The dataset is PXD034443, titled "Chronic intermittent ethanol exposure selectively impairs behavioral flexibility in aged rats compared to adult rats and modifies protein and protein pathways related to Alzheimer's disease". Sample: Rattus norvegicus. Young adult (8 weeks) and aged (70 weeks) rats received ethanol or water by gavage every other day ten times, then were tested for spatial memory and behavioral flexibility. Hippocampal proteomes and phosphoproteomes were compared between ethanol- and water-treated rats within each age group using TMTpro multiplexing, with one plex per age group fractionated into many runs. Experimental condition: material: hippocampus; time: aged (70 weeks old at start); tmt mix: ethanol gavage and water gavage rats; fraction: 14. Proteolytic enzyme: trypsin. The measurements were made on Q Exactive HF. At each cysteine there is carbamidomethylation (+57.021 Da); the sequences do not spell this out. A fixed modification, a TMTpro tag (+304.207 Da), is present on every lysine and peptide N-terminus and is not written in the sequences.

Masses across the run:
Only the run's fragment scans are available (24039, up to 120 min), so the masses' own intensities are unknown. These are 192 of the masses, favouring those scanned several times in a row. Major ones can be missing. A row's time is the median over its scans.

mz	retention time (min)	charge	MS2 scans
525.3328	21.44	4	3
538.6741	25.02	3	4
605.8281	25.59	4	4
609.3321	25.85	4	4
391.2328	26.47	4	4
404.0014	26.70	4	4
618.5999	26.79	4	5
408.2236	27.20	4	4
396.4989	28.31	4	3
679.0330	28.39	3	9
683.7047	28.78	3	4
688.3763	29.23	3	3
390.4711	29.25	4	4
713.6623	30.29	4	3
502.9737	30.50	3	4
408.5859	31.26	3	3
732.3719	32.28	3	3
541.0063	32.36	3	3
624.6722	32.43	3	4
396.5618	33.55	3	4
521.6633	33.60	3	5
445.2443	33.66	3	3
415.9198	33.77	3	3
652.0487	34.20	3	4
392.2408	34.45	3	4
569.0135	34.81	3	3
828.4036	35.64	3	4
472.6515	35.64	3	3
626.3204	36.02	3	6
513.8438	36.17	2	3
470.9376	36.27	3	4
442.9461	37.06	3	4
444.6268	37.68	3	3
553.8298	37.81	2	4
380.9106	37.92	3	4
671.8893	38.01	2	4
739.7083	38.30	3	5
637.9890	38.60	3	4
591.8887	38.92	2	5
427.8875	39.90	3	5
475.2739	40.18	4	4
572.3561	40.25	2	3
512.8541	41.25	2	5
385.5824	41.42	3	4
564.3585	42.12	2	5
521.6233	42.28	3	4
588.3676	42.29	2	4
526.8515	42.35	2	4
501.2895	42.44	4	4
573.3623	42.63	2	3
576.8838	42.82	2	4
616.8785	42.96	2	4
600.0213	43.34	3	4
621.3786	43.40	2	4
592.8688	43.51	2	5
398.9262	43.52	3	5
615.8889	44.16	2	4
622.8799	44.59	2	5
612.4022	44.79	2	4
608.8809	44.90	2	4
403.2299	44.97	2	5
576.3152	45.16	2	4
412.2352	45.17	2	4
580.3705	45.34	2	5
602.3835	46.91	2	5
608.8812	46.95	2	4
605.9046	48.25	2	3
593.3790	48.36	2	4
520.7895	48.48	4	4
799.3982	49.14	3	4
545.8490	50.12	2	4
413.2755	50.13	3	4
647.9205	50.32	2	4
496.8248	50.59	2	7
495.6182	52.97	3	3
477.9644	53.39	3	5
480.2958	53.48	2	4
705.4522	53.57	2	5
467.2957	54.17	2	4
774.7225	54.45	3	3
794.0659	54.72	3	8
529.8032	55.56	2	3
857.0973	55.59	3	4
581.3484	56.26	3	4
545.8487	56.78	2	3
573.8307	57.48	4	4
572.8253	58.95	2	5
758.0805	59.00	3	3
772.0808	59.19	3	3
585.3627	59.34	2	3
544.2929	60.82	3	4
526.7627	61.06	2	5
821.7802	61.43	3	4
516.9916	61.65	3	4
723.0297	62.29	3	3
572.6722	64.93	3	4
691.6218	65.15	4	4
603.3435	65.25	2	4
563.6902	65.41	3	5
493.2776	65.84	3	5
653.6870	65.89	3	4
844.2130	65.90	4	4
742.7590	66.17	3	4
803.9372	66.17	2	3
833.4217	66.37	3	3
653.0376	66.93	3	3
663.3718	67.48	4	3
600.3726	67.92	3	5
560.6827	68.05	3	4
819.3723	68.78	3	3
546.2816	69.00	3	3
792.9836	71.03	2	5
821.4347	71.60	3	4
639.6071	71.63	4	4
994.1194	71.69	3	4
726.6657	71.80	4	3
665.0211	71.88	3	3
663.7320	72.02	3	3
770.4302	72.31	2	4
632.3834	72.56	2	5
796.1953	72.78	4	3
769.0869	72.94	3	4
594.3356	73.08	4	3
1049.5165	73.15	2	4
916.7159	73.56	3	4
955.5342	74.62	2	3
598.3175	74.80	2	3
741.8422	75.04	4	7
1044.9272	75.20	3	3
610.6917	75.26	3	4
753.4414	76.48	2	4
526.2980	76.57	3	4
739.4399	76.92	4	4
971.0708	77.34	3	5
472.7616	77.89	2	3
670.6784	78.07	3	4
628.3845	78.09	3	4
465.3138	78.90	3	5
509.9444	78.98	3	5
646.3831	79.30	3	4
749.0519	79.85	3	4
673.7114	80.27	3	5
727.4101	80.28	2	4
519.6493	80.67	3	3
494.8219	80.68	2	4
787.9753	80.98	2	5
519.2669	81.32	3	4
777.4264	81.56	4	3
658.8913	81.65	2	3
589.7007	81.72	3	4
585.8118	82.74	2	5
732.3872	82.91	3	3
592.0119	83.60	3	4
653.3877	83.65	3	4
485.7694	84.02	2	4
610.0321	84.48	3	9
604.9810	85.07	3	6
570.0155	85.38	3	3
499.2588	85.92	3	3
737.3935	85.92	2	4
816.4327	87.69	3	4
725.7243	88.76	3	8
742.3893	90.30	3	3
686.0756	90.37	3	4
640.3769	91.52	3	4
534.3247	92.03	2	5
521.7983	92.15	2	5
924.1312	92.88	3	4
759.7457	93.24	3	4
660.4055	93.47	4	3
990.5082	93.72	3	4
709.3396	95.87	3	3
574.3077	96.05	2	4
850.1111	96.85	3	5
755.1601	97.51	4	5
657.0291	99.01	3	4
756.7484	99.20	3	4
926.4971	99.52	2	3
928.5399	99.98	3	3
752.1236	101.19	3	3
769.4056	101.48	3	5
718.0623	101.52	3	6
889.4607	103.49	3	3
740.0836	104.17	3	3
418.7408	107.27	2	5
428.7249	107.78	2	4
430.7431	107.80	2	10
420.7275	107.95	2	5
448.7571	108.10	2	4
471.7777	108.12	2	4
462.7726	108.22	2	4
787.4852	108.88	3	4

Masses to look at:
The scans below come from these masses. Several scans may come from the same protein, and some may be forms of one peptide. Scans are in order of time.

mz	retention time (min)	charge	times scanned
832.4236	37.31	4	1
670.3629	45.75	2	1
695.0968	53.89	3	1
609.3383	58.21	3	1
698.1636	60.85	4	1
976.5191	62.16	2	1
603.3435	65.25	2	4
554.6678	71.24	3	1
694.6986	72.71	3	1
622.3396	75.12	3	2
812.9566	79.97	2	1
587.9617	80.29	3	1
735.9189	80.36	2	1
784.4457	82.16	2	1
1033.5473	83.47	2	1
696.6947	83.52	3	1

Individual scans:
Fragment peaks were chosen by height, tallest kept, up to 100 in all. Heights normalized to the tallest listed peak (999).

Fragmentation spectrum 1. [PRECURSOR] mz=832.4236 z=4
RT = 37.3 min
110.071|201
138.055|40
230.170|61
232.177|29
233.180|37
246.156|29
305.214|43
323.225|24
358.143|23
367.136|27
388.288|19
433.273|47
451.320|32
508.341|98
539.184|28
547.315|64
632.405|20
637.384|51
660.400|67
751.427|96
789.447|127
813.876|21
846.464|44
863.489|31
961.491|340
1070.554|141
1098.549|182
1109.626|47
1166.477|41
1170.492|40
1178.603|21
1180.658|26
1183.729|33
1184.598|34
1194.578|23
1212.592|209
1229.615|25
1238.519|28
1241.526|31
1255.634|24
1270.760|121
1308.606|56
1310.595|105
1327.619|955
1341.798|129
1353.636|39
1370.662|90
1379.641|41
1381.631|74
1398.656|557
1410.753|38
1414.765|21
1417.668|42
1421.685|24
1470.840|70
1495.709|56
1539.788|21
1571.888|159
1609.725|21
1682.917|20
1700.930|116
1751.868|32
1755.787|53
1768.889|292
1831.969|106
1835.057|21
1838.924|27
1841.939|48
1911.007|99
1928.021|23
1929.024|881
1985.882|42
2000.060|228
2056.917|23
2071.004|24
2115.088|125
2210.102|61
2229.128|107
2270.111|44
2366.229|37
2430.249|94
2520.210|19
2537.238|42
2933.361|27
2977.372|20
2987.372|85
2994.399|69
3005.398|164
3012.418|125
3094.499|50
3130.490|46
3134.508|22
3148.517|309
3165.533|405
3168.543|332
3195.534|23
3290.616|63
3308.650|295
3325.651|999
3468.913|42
Matches:
  QNLEGDHNDAPMETEASKNEGK (confidence 99%)
Source protein: Heat shock 70 kDa protein 4L (Hspa4l, F7F2F3)
Interpreted peaks:
mz,ion
110.071,imm(H)
305.214,tag ion
358.143,PME internal
367.136,DHN internal
433.273,b1
451.320,y1
508.341,y2
547.315,b2
632.405,a3
637.384,y3
660.400,b3
751.427,y4
789.447,b4
813.876,b12 2+
846.464,b5
961.491,b6
1070.554,a7
1098.549,b7
1183.729,y5
1184.598,a8
1194.578,b8-H2O
1212.592,b8
1270.760,y6
1310.595,b9-NH3
1327.619,b9
1341.798,y7
1370.662,a10
1381.631,b10-NH3
1398.656,b10
1470.840,y8
1495.709,b11
1571.888,y9
1609.725,b12-NH3
1682.917,y10-H2O
1700.930,y10
1755.787,b13
1831.969,y11
1911.007,y12-H2O
1929.024,y12
1985.882,b15
2000.060,y13
2056.917,b16
2115.088,y14
2229.128,y15
2520.210,y18-H2O

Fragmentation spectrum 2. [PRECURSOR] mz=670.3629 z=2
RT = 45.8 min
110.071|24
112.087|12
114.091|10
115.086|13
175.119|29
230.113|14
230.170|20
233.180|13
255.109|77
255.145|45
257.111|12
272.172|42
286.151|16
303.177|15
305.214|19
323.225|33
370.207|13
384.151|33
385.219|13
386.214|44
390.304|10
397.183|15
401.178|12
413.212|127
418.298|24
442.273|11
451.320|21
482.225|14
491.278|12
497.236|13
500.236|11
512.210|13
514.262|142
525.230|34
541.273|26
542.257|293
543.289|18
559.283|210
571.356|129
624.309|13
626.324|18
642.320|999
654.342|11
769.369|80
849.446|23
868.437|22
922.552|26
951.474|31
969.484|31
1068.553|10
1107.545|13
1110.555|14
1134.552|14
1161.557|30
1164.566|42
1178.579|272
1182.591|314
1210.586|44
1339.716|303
Matches:
  GEYDVTVPR (confidence 90%)
Source protein: AHNAK nucleoprotein (Ahnak, A0ABK0LFP9)
Interpreted peaks:
mz,ion
112.087,imm(R-NH3)
175.119,y1
255.145,y2-NH3
272.172,y2
305.214,tag ion
491.278,b2
571.356,y5
654.342,b3
769.369,b4
849.446,y7
868.437,b5
951.474,b6-H2O
969.484,b6
1068.553,b7
1339.716,prec

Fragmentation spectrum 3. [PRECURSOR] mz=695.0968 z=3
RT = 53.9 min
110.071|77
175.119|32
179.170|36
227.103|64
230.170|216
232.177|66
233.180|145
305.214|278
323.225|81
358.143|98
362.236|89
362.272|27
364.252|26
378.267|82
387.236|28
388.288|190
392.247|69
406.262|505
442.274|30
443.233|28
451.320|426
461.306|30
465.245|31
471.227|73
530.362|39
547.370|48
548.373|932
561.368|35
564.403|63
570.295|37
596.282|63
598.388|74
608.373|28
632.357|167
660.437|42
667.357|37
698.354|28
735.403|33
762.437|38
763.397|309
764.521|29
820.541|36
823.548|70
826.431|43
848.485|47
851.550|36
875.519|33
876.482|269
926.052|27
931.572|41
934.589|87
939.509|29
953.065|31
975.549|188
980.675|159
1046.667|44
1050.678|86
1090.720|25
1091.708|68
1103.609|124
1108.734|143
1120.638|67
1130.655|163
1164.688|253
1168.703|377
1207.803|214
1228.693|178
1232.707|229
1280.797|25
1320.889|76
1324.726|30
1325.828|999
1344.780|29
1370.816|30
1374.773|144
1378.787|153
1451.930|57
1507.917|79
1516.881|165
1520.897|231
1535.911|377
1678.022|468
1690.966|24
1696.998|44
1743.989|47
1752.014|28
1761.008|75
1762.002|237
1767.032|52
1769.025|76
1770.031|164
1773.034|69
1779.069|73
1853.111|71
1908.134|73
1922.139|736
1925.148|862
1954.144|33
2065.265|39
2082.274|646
Matches:
  TPEMIVQKPK (confidence 99%)
Source protein: AHNAK nucleoprotein (Ahnak, A0ABK0LFP9)
Interpreted peaks:
mz,ion
305.214,tag ion
358.143,PEM internal
378.267,a1
406.262,b1
451.320,y1
471.227,PEMI internal
530.362,y2-H2O
548.373,y2
570.295,PEMIV internal
632.357,b3
660.437,VQK internal
698.354,PEMIVQ internal
735.403,a4
763.397,b4
848.485,a5
876.482,b5
975.549,b6
980.675,y3
1090.720,y4-H2O
1091.708,y4-NH3
1103.609,b7
1108.734,y4
1207.803,y5
1320.889,y6
1451.930,y7
1507.917,a8
1535.911,b8
1678.022,y9
Probably mixed in: SM[Oxidation]STVIK/2 at m/z 695.42, with y2 564.403, y4 764.521, b5 826.431, y5 851.550, b6 939.509

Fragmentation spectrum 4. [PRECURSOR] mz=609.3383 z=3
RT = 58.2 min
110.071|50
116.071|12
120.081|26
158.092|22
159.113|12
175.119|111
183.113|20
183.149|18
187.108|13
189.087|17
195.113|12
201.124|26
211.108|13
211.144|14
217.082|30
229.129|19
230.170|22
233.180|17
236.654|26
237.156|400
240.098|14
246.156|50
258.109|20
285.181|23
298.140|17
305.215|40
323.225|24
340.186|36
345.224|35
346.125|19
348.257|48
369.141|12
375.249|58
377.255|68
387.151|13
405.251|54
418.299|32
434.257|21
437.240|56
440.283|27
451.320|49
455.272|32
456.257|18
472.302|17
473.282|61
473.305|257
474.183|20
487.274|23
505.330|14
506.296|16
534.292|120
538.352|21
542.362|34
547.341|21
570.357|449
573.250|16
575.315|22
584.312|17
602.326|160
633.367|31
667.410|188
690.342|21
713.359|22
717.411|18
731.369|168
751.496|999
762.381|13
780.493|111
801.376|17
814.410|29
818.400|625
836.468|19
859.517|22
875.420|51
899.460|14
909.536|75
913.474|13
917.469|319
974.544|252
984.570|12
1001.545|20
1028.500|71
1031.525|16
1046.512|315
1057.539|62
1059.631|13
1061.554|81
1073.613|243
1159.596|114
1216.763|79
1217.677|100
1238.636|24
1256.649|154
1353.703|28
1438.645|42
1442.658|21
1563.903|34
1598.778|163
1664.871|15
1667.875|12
Matches:
  APPPLEVSEEQVAR (confidence 99%)
Source protein: Ubiquitin-associated domain-containing protein 2 (Ubac2, F7FKE7)
Interpreted peaks:
mz,ion
158.092,y1-NH3
159.113,VS-CO internal
175.119,y1
183.149,PL-CO internal
187.108,VS internal
189.087,SE-CO internal
195.113,PP internal
211.144,PL internal
217.082,SE internal
229.129,y2-NH3
240.098,EQ-H2O internal
246.156,y2
258.109,EQ internal
305.215,tag ion
340.186,PLE internal
345.224,y3
346.125,SEE internal
348.257,a1
369.141,EEQ-H2O internal
387.151,EEQ internal
405.251,PPPL internal
437.240,PPLE internal
455.272,y4-H2O
456.257,y4-NH3
473.282,y4
473.305,b2
474.183,SEEQ internal
534.292,PPPLE internal
542.362,a3
570.357,b3
584.312,y5-H2O
602.326,y5
667.410,b4
713.359,y6-H2O
731.369,y6
780.493,b5
801.376,y7-NH3
818.400,y7
899.460,y8-H2O
909.536,b6
917.469,y8
1028.500,y9-H2O
1046.512,y9
1159.596,y10
1238.636,y11-H2O
1256.649,y11

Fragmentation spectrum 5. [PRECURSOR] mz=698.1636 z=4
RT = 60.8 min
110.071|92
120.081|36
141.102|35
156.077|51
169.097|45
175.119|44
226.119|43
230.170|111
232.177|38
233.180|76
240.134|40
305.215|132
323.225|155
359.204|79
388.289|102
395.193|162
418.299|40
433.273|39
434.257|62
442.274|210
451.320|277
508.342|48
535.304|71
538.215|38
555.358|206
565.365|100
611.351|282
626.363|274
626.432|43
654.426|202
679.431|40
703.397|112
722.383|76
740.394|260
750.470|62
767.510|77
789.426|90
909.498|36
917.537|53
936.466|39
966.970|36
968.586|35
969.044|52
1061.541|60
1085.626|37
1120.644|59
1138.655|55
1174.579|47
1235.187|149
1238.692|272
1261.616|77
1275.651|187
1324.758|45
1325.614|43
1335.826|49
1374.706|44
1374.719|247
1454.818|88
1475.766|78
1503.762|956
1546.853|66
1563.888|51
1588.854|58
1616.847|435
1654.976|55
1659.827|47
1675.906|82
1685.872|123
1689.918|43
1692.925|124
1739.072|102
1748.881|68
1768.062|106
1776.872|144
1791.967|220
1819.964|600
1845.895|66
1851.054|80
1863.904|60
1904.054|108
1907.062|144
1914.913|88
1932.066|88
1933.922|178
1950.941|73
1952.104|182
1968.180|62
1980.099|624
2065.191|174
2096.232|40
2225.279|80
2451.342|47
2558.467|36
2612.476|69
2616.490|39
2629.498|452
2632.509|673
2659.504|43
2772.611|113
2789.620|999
Matches: unidentified

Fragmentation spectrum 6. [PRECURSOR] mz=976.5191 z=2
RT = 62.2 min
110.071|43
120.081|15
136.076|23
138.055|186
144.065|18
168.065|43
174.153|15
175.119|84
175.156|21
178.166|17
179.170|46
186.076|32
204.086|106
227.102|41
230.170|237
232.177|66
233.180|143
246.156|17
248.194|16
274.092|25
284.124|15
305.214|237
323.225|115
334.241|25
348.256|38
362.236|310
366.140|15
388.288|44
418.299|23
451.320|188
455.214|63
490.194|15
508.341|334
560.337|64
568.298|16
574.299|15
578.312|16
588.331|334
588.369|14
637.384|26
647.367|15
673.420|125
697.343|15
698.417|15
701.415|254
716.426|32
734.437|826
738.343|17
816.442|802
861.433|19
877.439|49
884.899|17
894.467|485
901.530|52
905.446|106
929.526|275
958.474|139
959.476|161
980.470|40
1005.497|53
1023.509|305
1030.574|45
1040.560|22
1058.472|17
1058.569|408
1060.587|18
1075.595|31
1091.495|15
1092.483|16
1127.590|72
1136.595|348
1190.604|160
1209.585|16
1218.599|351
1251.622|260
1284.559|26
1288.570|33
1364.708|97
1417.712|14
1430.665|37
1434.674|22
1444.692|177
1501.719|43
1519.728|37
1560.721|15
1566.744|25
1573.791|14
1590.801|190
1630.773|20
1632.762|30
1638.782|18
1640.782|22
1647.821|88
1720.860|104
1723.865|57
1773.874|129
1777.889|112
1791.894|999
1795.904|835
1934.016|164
Matches:
  GPEIDIECPEGK (confidence 99%)
Source protein: AHNAK nucleoprotein (Ahnak, A0ABK0LFP9)
Interpreted peaks:
mz,ion
227.102,PE internal
284.124,PEG internal
305.214,tag ion
334.241,a1
362.236,b1
451.320,y1
455.214,PEID internal
508.341,y2
560.337,a3
568.298,PEIDI internal
588.331,b3
637.384,y3
673.420,a4
697.343,PEIDIE internal
701.415,b4
716.426,y4-H2O
734.437,y4
816.442,b5
877.439,y5-NH3
894.467,y5
901.530,a6
929.526,b6
1005.497,y6-H2O
1023.509,y6
1030.574,a7
1040.560,b7-H2O
1058.569,b7
1136.595,y7
1190.604,a8
1218.599,b8
1251.622,y8
1364.708,y9
1444.692,b10
1501.719,b11
1590.801,y11

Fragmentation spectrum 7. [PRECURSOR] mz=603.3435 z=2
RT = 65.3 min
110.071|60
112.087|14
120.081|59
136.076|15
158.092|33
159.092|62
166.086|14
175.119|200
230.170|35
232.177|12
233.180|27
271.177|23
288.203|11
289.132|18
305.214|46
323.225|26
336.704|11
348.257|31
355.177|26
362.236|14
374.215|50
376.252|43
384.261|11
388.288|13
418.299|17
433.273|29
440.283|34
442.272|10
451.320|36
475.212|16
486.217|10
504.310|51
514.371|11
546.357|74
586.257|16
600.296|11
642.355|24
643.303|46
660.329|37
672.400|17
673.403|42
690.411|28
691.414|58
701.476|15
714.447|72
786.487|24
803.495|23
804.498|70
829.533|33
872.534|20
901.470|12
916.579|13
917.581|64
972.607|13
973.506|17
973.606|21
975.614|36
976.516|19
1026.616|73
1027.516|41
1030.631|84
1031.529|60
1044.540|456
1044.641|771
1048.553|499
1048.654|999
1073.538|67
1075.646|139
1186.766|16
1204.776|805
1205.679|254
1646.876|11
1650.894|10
Matches:
  GALPAWMR (confidence 90%)
Source protein: Transmembrane protein 229A (Tmem229a, A0ABK0LBW2)
Interpreted peaks:
mz,ion
112.087,imm(R-NH3)
158.092,y1-NH3
159.092,imm(W)
175.119,y1
289.132,y2-NH3
305.214,tag ion
362.236,b1
433.273,b2
475.212,y3-NH3
546.357,b3
643.303,y5-NH3
660.329,y5
714.447,b5
1205.679,prec

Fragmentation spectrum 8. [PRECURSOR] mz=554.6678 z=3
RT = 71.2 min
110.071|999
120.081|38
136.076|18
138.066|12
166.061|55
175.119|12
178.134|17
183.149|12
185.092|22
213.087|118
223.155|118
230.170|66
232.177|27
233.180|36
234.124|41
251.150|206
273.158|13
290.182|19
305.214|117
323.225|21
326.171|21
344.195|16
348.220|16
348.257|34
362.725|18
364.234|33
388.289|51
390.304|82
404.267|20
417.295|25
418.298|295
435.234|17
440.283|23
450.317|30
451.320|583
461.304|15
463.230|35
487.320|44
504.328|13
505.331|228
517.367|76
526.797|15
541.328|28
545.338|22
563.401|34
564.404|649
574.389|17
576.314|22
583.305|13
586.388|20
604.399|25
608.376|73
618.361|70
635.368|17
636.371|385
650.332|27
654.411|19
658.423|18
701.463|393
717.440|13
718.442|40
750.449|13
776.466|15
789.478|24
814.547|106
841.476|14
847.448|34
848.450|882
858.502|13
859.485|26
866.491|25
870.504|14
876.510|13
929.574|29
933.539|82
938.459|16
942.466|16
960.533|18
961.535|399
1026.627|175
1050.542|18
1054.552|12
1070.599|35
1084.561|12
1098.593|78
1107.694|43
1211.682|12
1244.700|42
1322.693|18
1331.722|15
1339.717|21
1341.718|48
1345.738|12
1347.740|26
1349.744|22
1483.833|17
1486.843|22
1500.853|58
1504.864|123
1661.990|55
Matches:
  ISMPDLHLK (confidence 99%)
Source protein: AHNAK nucleoprotein (Ahnak, A0ABK0LFP9)
Interpreted peaks:
mz,ion
110.071,imm(H)
185.092,PD-CO internal
213.087,PD internal
223.155,LH-CO internal
251.150,LH internal
305.214,tag ion
326.171,PDL internal
364.234,LHL internal
390.304,a1
418.298,b1
451.320,y1
463.230,PDLH internal
487.320,b2-H2O
505.331,b2
564.404,y2
576.314,PDLHL internal
608.376,a3
618.361,b3-H2O
636.371,b3
701.463,y3
814.547,y4
848.450,b5
929.574,y5
933.539,a6
961.535,b6
1026.627,y6
1070.599,a7
1098.593,b7
1211.682,b8
1244.700,y8
1661.990,prec

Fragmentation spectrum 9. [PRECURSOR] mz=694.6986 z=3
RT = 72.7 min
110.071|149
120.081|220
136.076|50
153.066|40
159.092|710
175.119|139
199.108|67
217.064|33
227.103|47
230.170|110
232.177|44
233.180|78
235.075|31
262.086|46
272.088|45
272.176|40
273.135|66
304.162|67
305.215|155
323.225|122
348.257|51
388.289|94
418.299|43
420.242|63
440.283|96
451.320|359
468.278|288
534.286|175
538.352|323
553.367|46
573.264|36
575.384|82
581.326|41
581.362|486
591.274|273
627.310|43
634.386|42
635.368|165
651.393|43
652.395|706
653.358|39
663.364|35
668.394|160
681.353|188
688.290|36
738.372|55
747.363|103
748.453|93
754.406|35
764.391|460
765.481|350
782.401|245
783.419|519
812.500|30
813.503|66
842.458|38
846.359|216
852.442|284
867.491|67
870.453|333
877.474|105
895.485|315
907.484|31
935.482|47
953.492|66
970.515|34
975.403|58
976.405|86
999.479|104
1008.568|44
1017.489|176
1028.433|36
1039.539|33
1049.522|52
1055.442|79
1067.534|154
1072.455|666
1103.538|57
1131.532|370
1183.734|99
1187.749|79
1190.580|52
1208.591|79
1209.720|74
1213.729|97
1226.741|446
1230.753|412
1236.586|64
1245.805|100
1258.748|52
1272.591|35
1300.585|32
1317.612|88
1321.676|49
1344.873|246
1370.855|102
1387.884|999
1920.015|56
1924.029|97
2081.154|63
Matches:
  YISDSM[Oxidation]NWLNSK (confidence 99%)
Source protein: Heat shock 70 kDa protein 4L (Hspa4l, F7F2F3)
Interpreted peaks:
mz,ion
136.076,imm(Y)
159.092,imm(W)
305.215,tag ion
440.283,a1
451.320,y1
468.278,b1
538.352,y2
553.367,a2
581.362,b2
634.386,y3-H2O
635.368,y3-NH3
652.395,y3
668.394,b3
748.453,y4-NH3
765.481,y4
783.419,b4
842.458,a5
852.442,b5-H2O
870.453,b5
953.492,b6-CH4SO
999.479,b6-H2O
1017.489,b6
1067.534,b7-CH4SO
1103.538,a7
1131.532,b7
1300.585,b8-NH3
1317.612,b8

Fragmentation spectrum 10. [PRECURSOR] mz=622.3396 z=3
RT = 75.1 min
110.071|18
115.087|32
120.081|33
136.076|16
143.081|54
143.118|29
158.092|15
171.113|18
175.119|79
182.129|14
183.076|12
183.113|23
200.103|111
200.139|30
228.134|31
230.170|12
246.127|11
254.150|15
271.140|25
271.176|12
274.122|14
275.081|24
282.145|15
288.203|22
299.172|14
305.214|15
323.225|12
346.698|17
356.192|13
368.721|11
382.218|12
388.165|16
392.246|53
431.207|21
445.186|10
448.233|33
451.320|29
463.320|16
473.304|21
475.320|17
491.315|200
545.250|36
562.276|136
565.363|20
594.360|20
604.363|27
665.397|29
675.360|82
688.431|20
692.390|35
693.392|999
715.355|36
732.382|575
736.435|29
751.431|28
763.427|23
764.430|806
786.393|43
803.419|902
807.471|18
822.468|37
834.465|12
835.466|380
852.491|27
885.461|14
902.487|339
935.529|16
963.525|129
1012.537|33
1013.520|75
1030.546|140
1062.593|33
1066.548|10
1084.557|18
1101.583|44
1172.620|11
Matches:
  SVMAAAQVAGLNCLR (confidence 99%)
Source protein: Heat shock 70 kDa protein 4L (Hspa4l, F7F2F3)
Interpreted peaks:
mz,ion
115.087,AA-CO internal
143.081,AA internal
143.118,VA-CO internal
158.092,y1-NH3
171.113,VA internal
175.119,y1
200.103,AQ internal
200.139,QV-CO internal
228.134,QV internal
246.127,CL-CO internal
271.140,AAQ internal
271.176,y2-NH3
274.122,CL internal
275.081,NC internal
288.203,y2
299.172,AQV internal
305.214,tag ion
356.192,QVAG internal
388.165,LNC internal
392.246,b1
431.207,y3-NH3
445.186,GLNC internal
448.233,y3
463.320,a2
473.304,b2-H2O
491.315,b2
545.250,y4-NH3
562.276,y4
594.360,a3
665.397,a4
675.360,y5
693.392,b4
715.355,y6-NH3
732.382,y6
736.435,a5
764.430,b5
786.393,y7-NH3
803.419,y7
807.471,a6
835.466,b6
885.461,y8-NH3
902.487,y8
935.529,a7
963.525,b7
1013.520,y9-NH3
1030.546,y9
1062.593,b8
1084.557,y10-NH3
1101.583,y10
1172.620,y11

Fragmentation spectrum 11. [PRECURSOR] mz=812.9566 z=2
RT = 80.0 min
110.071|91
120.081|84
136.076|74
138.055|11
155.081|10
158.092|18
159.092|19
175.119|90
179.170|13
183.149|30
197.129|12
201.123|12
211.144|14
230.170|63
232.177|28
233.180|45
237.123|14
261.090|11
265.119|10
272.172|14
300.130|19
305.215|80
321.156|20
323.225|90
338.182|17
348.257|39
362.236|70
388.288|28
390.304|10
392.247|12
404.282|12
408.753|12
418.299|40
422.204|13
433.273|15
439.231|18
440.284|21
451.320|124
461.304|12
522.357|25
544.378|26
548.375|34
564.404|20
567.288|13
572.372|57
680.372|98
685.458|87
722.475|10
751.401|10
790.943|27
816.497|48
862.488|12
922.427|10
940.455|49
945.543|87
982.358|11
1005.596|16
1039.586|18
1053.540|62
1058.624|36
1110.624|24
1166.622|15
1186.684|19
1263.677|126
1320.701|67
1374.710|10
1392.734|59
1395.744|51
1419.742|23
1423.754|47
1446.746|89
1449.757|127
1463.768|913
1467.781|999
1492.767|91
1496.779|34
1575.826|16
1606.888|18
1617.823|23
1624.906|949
Matches:
  GPILMELQTYR (confidence 99%)
Source protein: Pyruvate dehydrogenase E1 component subunit alpha, somatic form, mitochondrial (Pdha1, P26284)
Interpreted peaks:
mz,ion
136.076,imm(Y)
158.092,y1-NH3
175.119,y1
305.215,tag ion
321.156,y2-NH3
338.182,y2
362.236,b1
422.204,y3-NH3
439.231,y3
544.378,a3
567.288,y4
572.372,b3
680.372,y5
685.458,b4
816.497,b5
940.455,y7
945.543,b6
1053.540,y8
1058.624,b7
1166.622,y9
1186.684,b8
1263.677,y10
1624.906,prec

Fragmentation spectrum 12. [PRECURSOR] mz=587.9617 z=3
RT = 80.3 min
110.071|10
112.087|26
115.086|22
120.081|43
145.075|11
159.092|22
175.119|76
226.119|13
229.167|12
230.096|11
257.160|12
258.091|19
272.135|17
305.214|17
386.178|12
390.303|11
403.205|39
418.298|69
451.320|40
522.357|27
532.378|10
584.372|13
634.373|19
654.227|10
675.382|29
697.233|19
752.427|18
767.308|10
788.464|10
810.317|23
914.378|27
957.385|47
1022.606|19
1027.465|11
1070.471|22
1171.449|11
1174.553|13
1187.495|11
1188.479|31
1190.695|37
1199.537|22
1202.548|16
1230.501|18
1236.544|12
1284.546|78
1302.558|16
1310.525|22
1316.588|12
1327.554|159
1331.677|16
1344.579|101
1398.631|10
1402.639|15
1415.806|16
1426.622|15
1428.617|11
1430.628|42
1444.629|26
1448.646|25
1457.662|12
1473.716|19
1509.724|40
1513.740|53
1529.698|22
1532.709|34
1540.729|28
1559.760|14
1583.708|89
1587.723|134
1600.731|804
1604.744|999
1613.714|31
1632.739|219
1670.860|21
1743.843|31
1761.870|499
Matches:
  LPCIFICENNR with a sodium ion in place of a proton (+21.982 Da); the site is not settled (confidence 90%)
Source protein: Pyruvate dehydrogenase E1 component subunit alpha, somatic form, mitochondrial (Pdha1, P26284)
Interpreted peaks:
mz,ion
112.087,imm(R-NH3)
120.081,imm(F)
175.119,y1
272.135,y2-NH3
305.214,tag ion
386.178,y3-NH3
390.303,a1
403.205,y3
418.298,b1
675.382,b3
697.233,y5-NH3
788.464,b4
810.317,y6-NH3
957.385,y7-NH3
1070.471,y8-NH3
1230.501,y9-NH3
1327.554,y10-NH3
1344.579,y10
1473.716,b9
1761.870,prec

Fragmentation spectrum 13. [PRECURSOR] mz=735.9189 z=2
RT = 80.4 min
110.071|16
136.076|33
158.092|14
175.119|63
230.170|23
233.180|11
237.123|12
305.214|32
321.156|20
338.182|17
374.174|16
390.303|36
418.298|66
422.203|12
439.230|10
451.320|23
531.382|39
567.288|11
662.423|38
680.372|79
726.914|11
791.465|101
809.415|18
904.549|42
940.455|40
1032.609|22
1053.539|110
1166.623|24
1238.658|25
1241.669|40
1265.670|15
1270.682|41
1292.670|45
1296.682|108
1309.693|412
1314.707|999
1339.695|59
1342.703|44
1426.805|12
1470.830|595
Against scan 11, this peptide measures about 154.08 Da lighter. Recurring here: scan 11's y1, y2, y3, y4, y5, y7 and y8. Shifted by that mass: scan 11's b3 to 418.298 (b1 here), b4 to 531.382 (b2 here), b5 to 662.423 (b3 here), b6 to 791.465 (b4 here), b7 to 904.549 (b5 here).
Matches:
  ILMELQTYR (confidence 99%)
Source protein: Pyruvate dehydrogenase E1 component subunit alpha, somatic form, mitochondrial (Pdha1, P26284)
Interpreted peaks:
mz,ion
136.076,imm(Y)
158.092,y1-NH3
175.119,y1
305.214,tag ion
321.156,y2-NH3
338.182,y2
374.174,LME internal
390.303,a1
418.298,b1
422.203,y3-NH3
439.230,y3
531.382,b2
567.288,y4
662.423,b3
680.372,y5
726.914,prec-H2O 2+
791.465,b4
809.415,y6
904.549,b5
940.455,y7
1032.609,b6
1053.539,y8
1470.830,prec

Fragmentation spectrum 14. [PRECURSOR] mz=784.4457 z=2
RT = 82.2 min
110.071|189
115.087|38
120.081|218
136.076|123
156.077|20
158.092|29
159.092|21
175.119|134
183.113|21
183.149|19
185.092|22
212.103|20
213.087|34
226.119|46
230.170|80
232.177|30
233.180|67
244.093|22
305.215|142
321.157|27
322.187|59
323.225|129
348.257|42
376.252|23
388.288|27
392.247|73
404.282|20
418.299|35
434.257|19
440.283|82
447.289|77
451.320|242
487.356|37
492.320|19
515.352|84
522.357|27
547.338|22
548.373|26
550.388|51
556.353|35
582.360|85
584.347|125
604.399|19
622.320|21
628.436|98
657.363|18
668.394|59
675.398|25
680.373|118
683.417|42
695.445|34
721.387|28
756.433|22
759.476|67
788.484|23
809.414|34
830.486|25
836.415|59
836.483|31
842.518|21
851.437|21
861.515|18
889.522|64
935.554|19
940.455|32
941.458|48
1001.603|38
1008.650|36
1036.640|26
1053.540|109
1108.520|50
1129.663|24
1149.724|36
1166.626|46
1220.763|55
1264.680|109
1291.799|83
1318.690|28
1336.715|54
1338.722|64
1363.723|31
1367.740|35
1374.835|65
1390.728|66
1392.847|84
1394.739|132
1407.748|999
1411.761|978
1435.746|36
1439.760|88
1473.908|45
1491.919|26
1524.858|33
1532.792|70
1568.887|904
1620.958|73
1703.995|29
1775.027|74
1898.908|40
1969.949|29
Compared with scan 11, the neutral mass is about 57.02 Da lighter. The peaks in common include scan 11's y1, y5, y7, y8 and y9. Moved by the same mass: that scan's b3 to 515.352 (b2 here), b4 to 628.436 (b3 here), b5 to 759.476 (b4 here), b7 to 1001.603 (b6 here), b8 to 1129.663 (b7 here).
Matches:
  PILMELQTYR (confidence 90%)
Source protein: Pyruvate dehydrogenase E1 component subunit alpha, somatic form, mitochondrial (Pdha1, P26284)
Interpreted peaks:
mz,ion
136.076,imm(Y)
158.092,y1-NH3
175.119,y1
305.215,tag ion
321.157,y2-NH3
487.356,a2
515.352,b2
628.436,b3
680.373,y5
759.476,b4
809.414,y6
940.455,y7
1001.603,b6
1053.540,y8
1129.663,b7
1166.626,y9

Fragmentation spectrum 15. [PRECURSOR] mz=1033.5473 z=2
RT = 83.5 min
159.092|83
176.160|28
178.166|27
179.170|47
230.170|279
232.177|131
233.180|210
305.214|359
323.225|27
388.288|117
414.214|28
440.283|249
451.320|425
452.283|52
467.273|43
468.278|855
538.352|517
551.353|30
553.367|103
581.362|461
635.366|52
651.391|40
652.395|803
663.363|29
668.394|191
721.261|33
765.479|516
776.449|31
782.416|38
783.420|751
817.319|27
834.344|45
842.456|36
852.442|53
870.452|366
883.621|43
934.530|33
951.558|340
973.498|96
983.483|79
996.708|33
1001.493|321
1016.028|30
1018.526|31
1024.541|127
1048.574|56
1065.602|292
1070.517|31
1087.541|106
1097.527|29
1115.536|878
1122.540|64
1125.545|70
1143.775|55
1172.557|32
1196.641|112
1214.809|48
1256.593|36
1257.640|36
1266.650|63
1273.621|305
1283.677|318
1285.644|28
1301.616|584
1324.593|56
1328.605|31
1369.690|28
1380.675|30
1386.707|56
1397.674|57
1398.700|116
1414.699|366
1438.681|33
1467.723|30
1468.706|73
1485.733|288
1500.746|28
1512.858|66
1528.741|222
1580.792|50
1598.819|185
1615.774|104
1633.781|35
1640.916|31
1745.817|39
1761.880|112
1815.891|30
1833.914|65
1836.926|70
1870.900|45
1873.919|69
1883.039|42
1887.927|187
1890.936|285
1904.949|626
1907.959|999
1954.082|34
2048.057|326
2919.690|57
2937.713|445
Relative to scan 9, this peptide measures about 15.99 Da lighter. Recurring here: scan 9's b2, b3, b4, b5, y1, y2, y3 and y4. Moved by the same mass: scan 9's b6 to 1001.493, b7 to 1115.536, b8 to 1301.616.
Matches:
  YISDSMNWLNSK (confidence 99%)
Source protein: Heat shock 70 kDa protein 4L (Hspa4l, F7F2F3)
Interpreted peaks:
mz,ion
159.092,imm(W)
305.214,tag ion
414.214,NWL internal
440.283,a1
451.320,y1
468.278,b1
538.352,y2
553.367,a2
581.362,b2
635.366,y3-NH3
652.395,y3
668.394,b3
765.479,y4
783.420,b4
842.456,a5
852.442,b5-H2O
870.452,b5
934.530,y5-NH3
951.558,y5
973.498,a6
983.483,b6-H2O
1001.493,b6
1024.541,prec-H2O 2+
1048.574,y6-NH3
1065.602,y6
1087.541,a7
1097.527,b7-H2O
1115.536,b7
1196.641,y7
1266.650,y8-NH3
1273.621,a8
1283.677,y8
1301.616,b8
1386.707,a9
1397.674,b9-NH3
1398.700,y9
1414.699,b9
1467.723,y10-H2O
1468.706,y10-NH3
1485.733,y10
1500.746,a10
1528.741,b10
1580.792,y11-H2O
1598.819,y11
1615.774,b11

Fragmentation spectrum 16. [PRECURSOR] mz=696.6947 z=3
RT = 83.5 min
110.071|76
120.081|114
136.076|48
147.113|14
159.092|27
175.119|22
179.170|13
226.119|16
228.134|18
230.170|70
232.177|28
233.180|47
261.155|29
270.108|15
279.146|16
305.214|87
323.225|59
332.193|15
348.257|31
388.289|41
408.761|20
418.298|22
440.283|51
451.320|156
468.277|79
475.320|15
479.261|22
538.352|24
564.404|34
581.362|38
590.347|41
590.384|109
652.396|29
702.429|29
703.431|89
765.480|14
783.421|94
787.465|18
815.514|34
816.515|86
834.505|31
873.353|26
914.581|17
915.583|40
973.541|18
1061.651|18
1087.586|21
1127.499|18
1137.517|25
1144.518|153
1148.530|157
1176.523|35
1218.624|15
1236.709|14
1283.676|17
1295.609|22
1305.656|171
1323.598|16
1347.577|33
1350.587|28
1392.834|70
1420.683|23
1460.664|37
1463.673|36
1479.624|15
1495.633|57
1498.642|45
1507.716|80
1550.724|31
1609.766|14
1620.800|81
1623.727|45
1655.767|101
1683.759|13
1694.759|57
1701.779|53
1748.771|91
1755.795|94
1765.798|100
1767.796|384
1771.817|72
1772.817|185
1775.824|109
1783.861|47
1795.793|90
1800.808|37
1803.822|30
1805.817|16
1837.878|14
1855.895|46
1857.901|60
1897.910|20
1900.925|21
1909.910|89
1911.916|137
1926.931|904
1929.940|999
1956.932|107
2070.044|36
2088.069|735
Matches: no confident match

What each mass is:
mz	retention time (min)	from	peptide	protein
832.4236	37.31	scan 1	QNLEGDHNDAPMETEASKNEGK	Hspa4l
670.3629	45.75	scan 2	GEYDVTVPR	Ahnak
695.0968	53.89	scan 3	TPEMIVQKPK	Ahnak
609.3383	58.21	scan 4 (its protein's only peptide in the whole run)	APPPLEVSEEQVAR	Ubac2 (rests on one peptide)
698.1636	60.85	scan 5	unknown	-
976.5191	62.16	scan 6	GPEIDIECPEGK	Ahnak
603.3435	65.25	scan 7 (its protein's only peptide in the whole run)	GALPAWMR	Tmem229a (rests on one peptide)
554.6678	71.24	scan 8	ISMPDLHLK	Ahnak
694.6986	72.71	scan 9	YISDSM[Oxidation]NWLNSK	Hspa4l
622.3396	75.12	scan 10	SVMAAAQVAGLNCLR	Hspa4l
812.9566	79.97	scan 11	GPILMELQTYR	Pdha1
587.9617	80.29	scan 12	LPCIFICENNR, carrying a sodium ion in place of a proton (+21.982 Da) at an undetermined site	Pdha1
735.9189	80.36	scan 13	ILMELQTYR	Pdha1
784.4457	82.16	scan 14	PILMELQTYR	Pdha1
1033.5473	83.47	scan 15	YISDSMNWLNSK	Hspa4l
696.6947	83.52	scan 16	unknown	-

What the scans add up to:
- Scans 1, 9, 10 and 15: 3 peptides of Heat shock 70 kDa protein 4L (Hspa4l, F7F2F3). These scans cover residues 334-348, 680-701 and 919-930 of its 1017 residues.
- Scans 2, 3, 6 and 8: 4 peptides of AHNAK nucleoprotein (Ahnak, A0ABK0LFP9). These scans cover residues 527-536, 864-872, 2400-2408 and 4218-4229 of its 5678 residues.
- Scans 11, 12, 13 and 14: 4 peptides of Pyruvate dehydrogenase E1 component subunit alpha, somatic form, mitochondrial (Pdha1, P26284). These scans cover residues 216-226 and 278-288 of its 390 residues.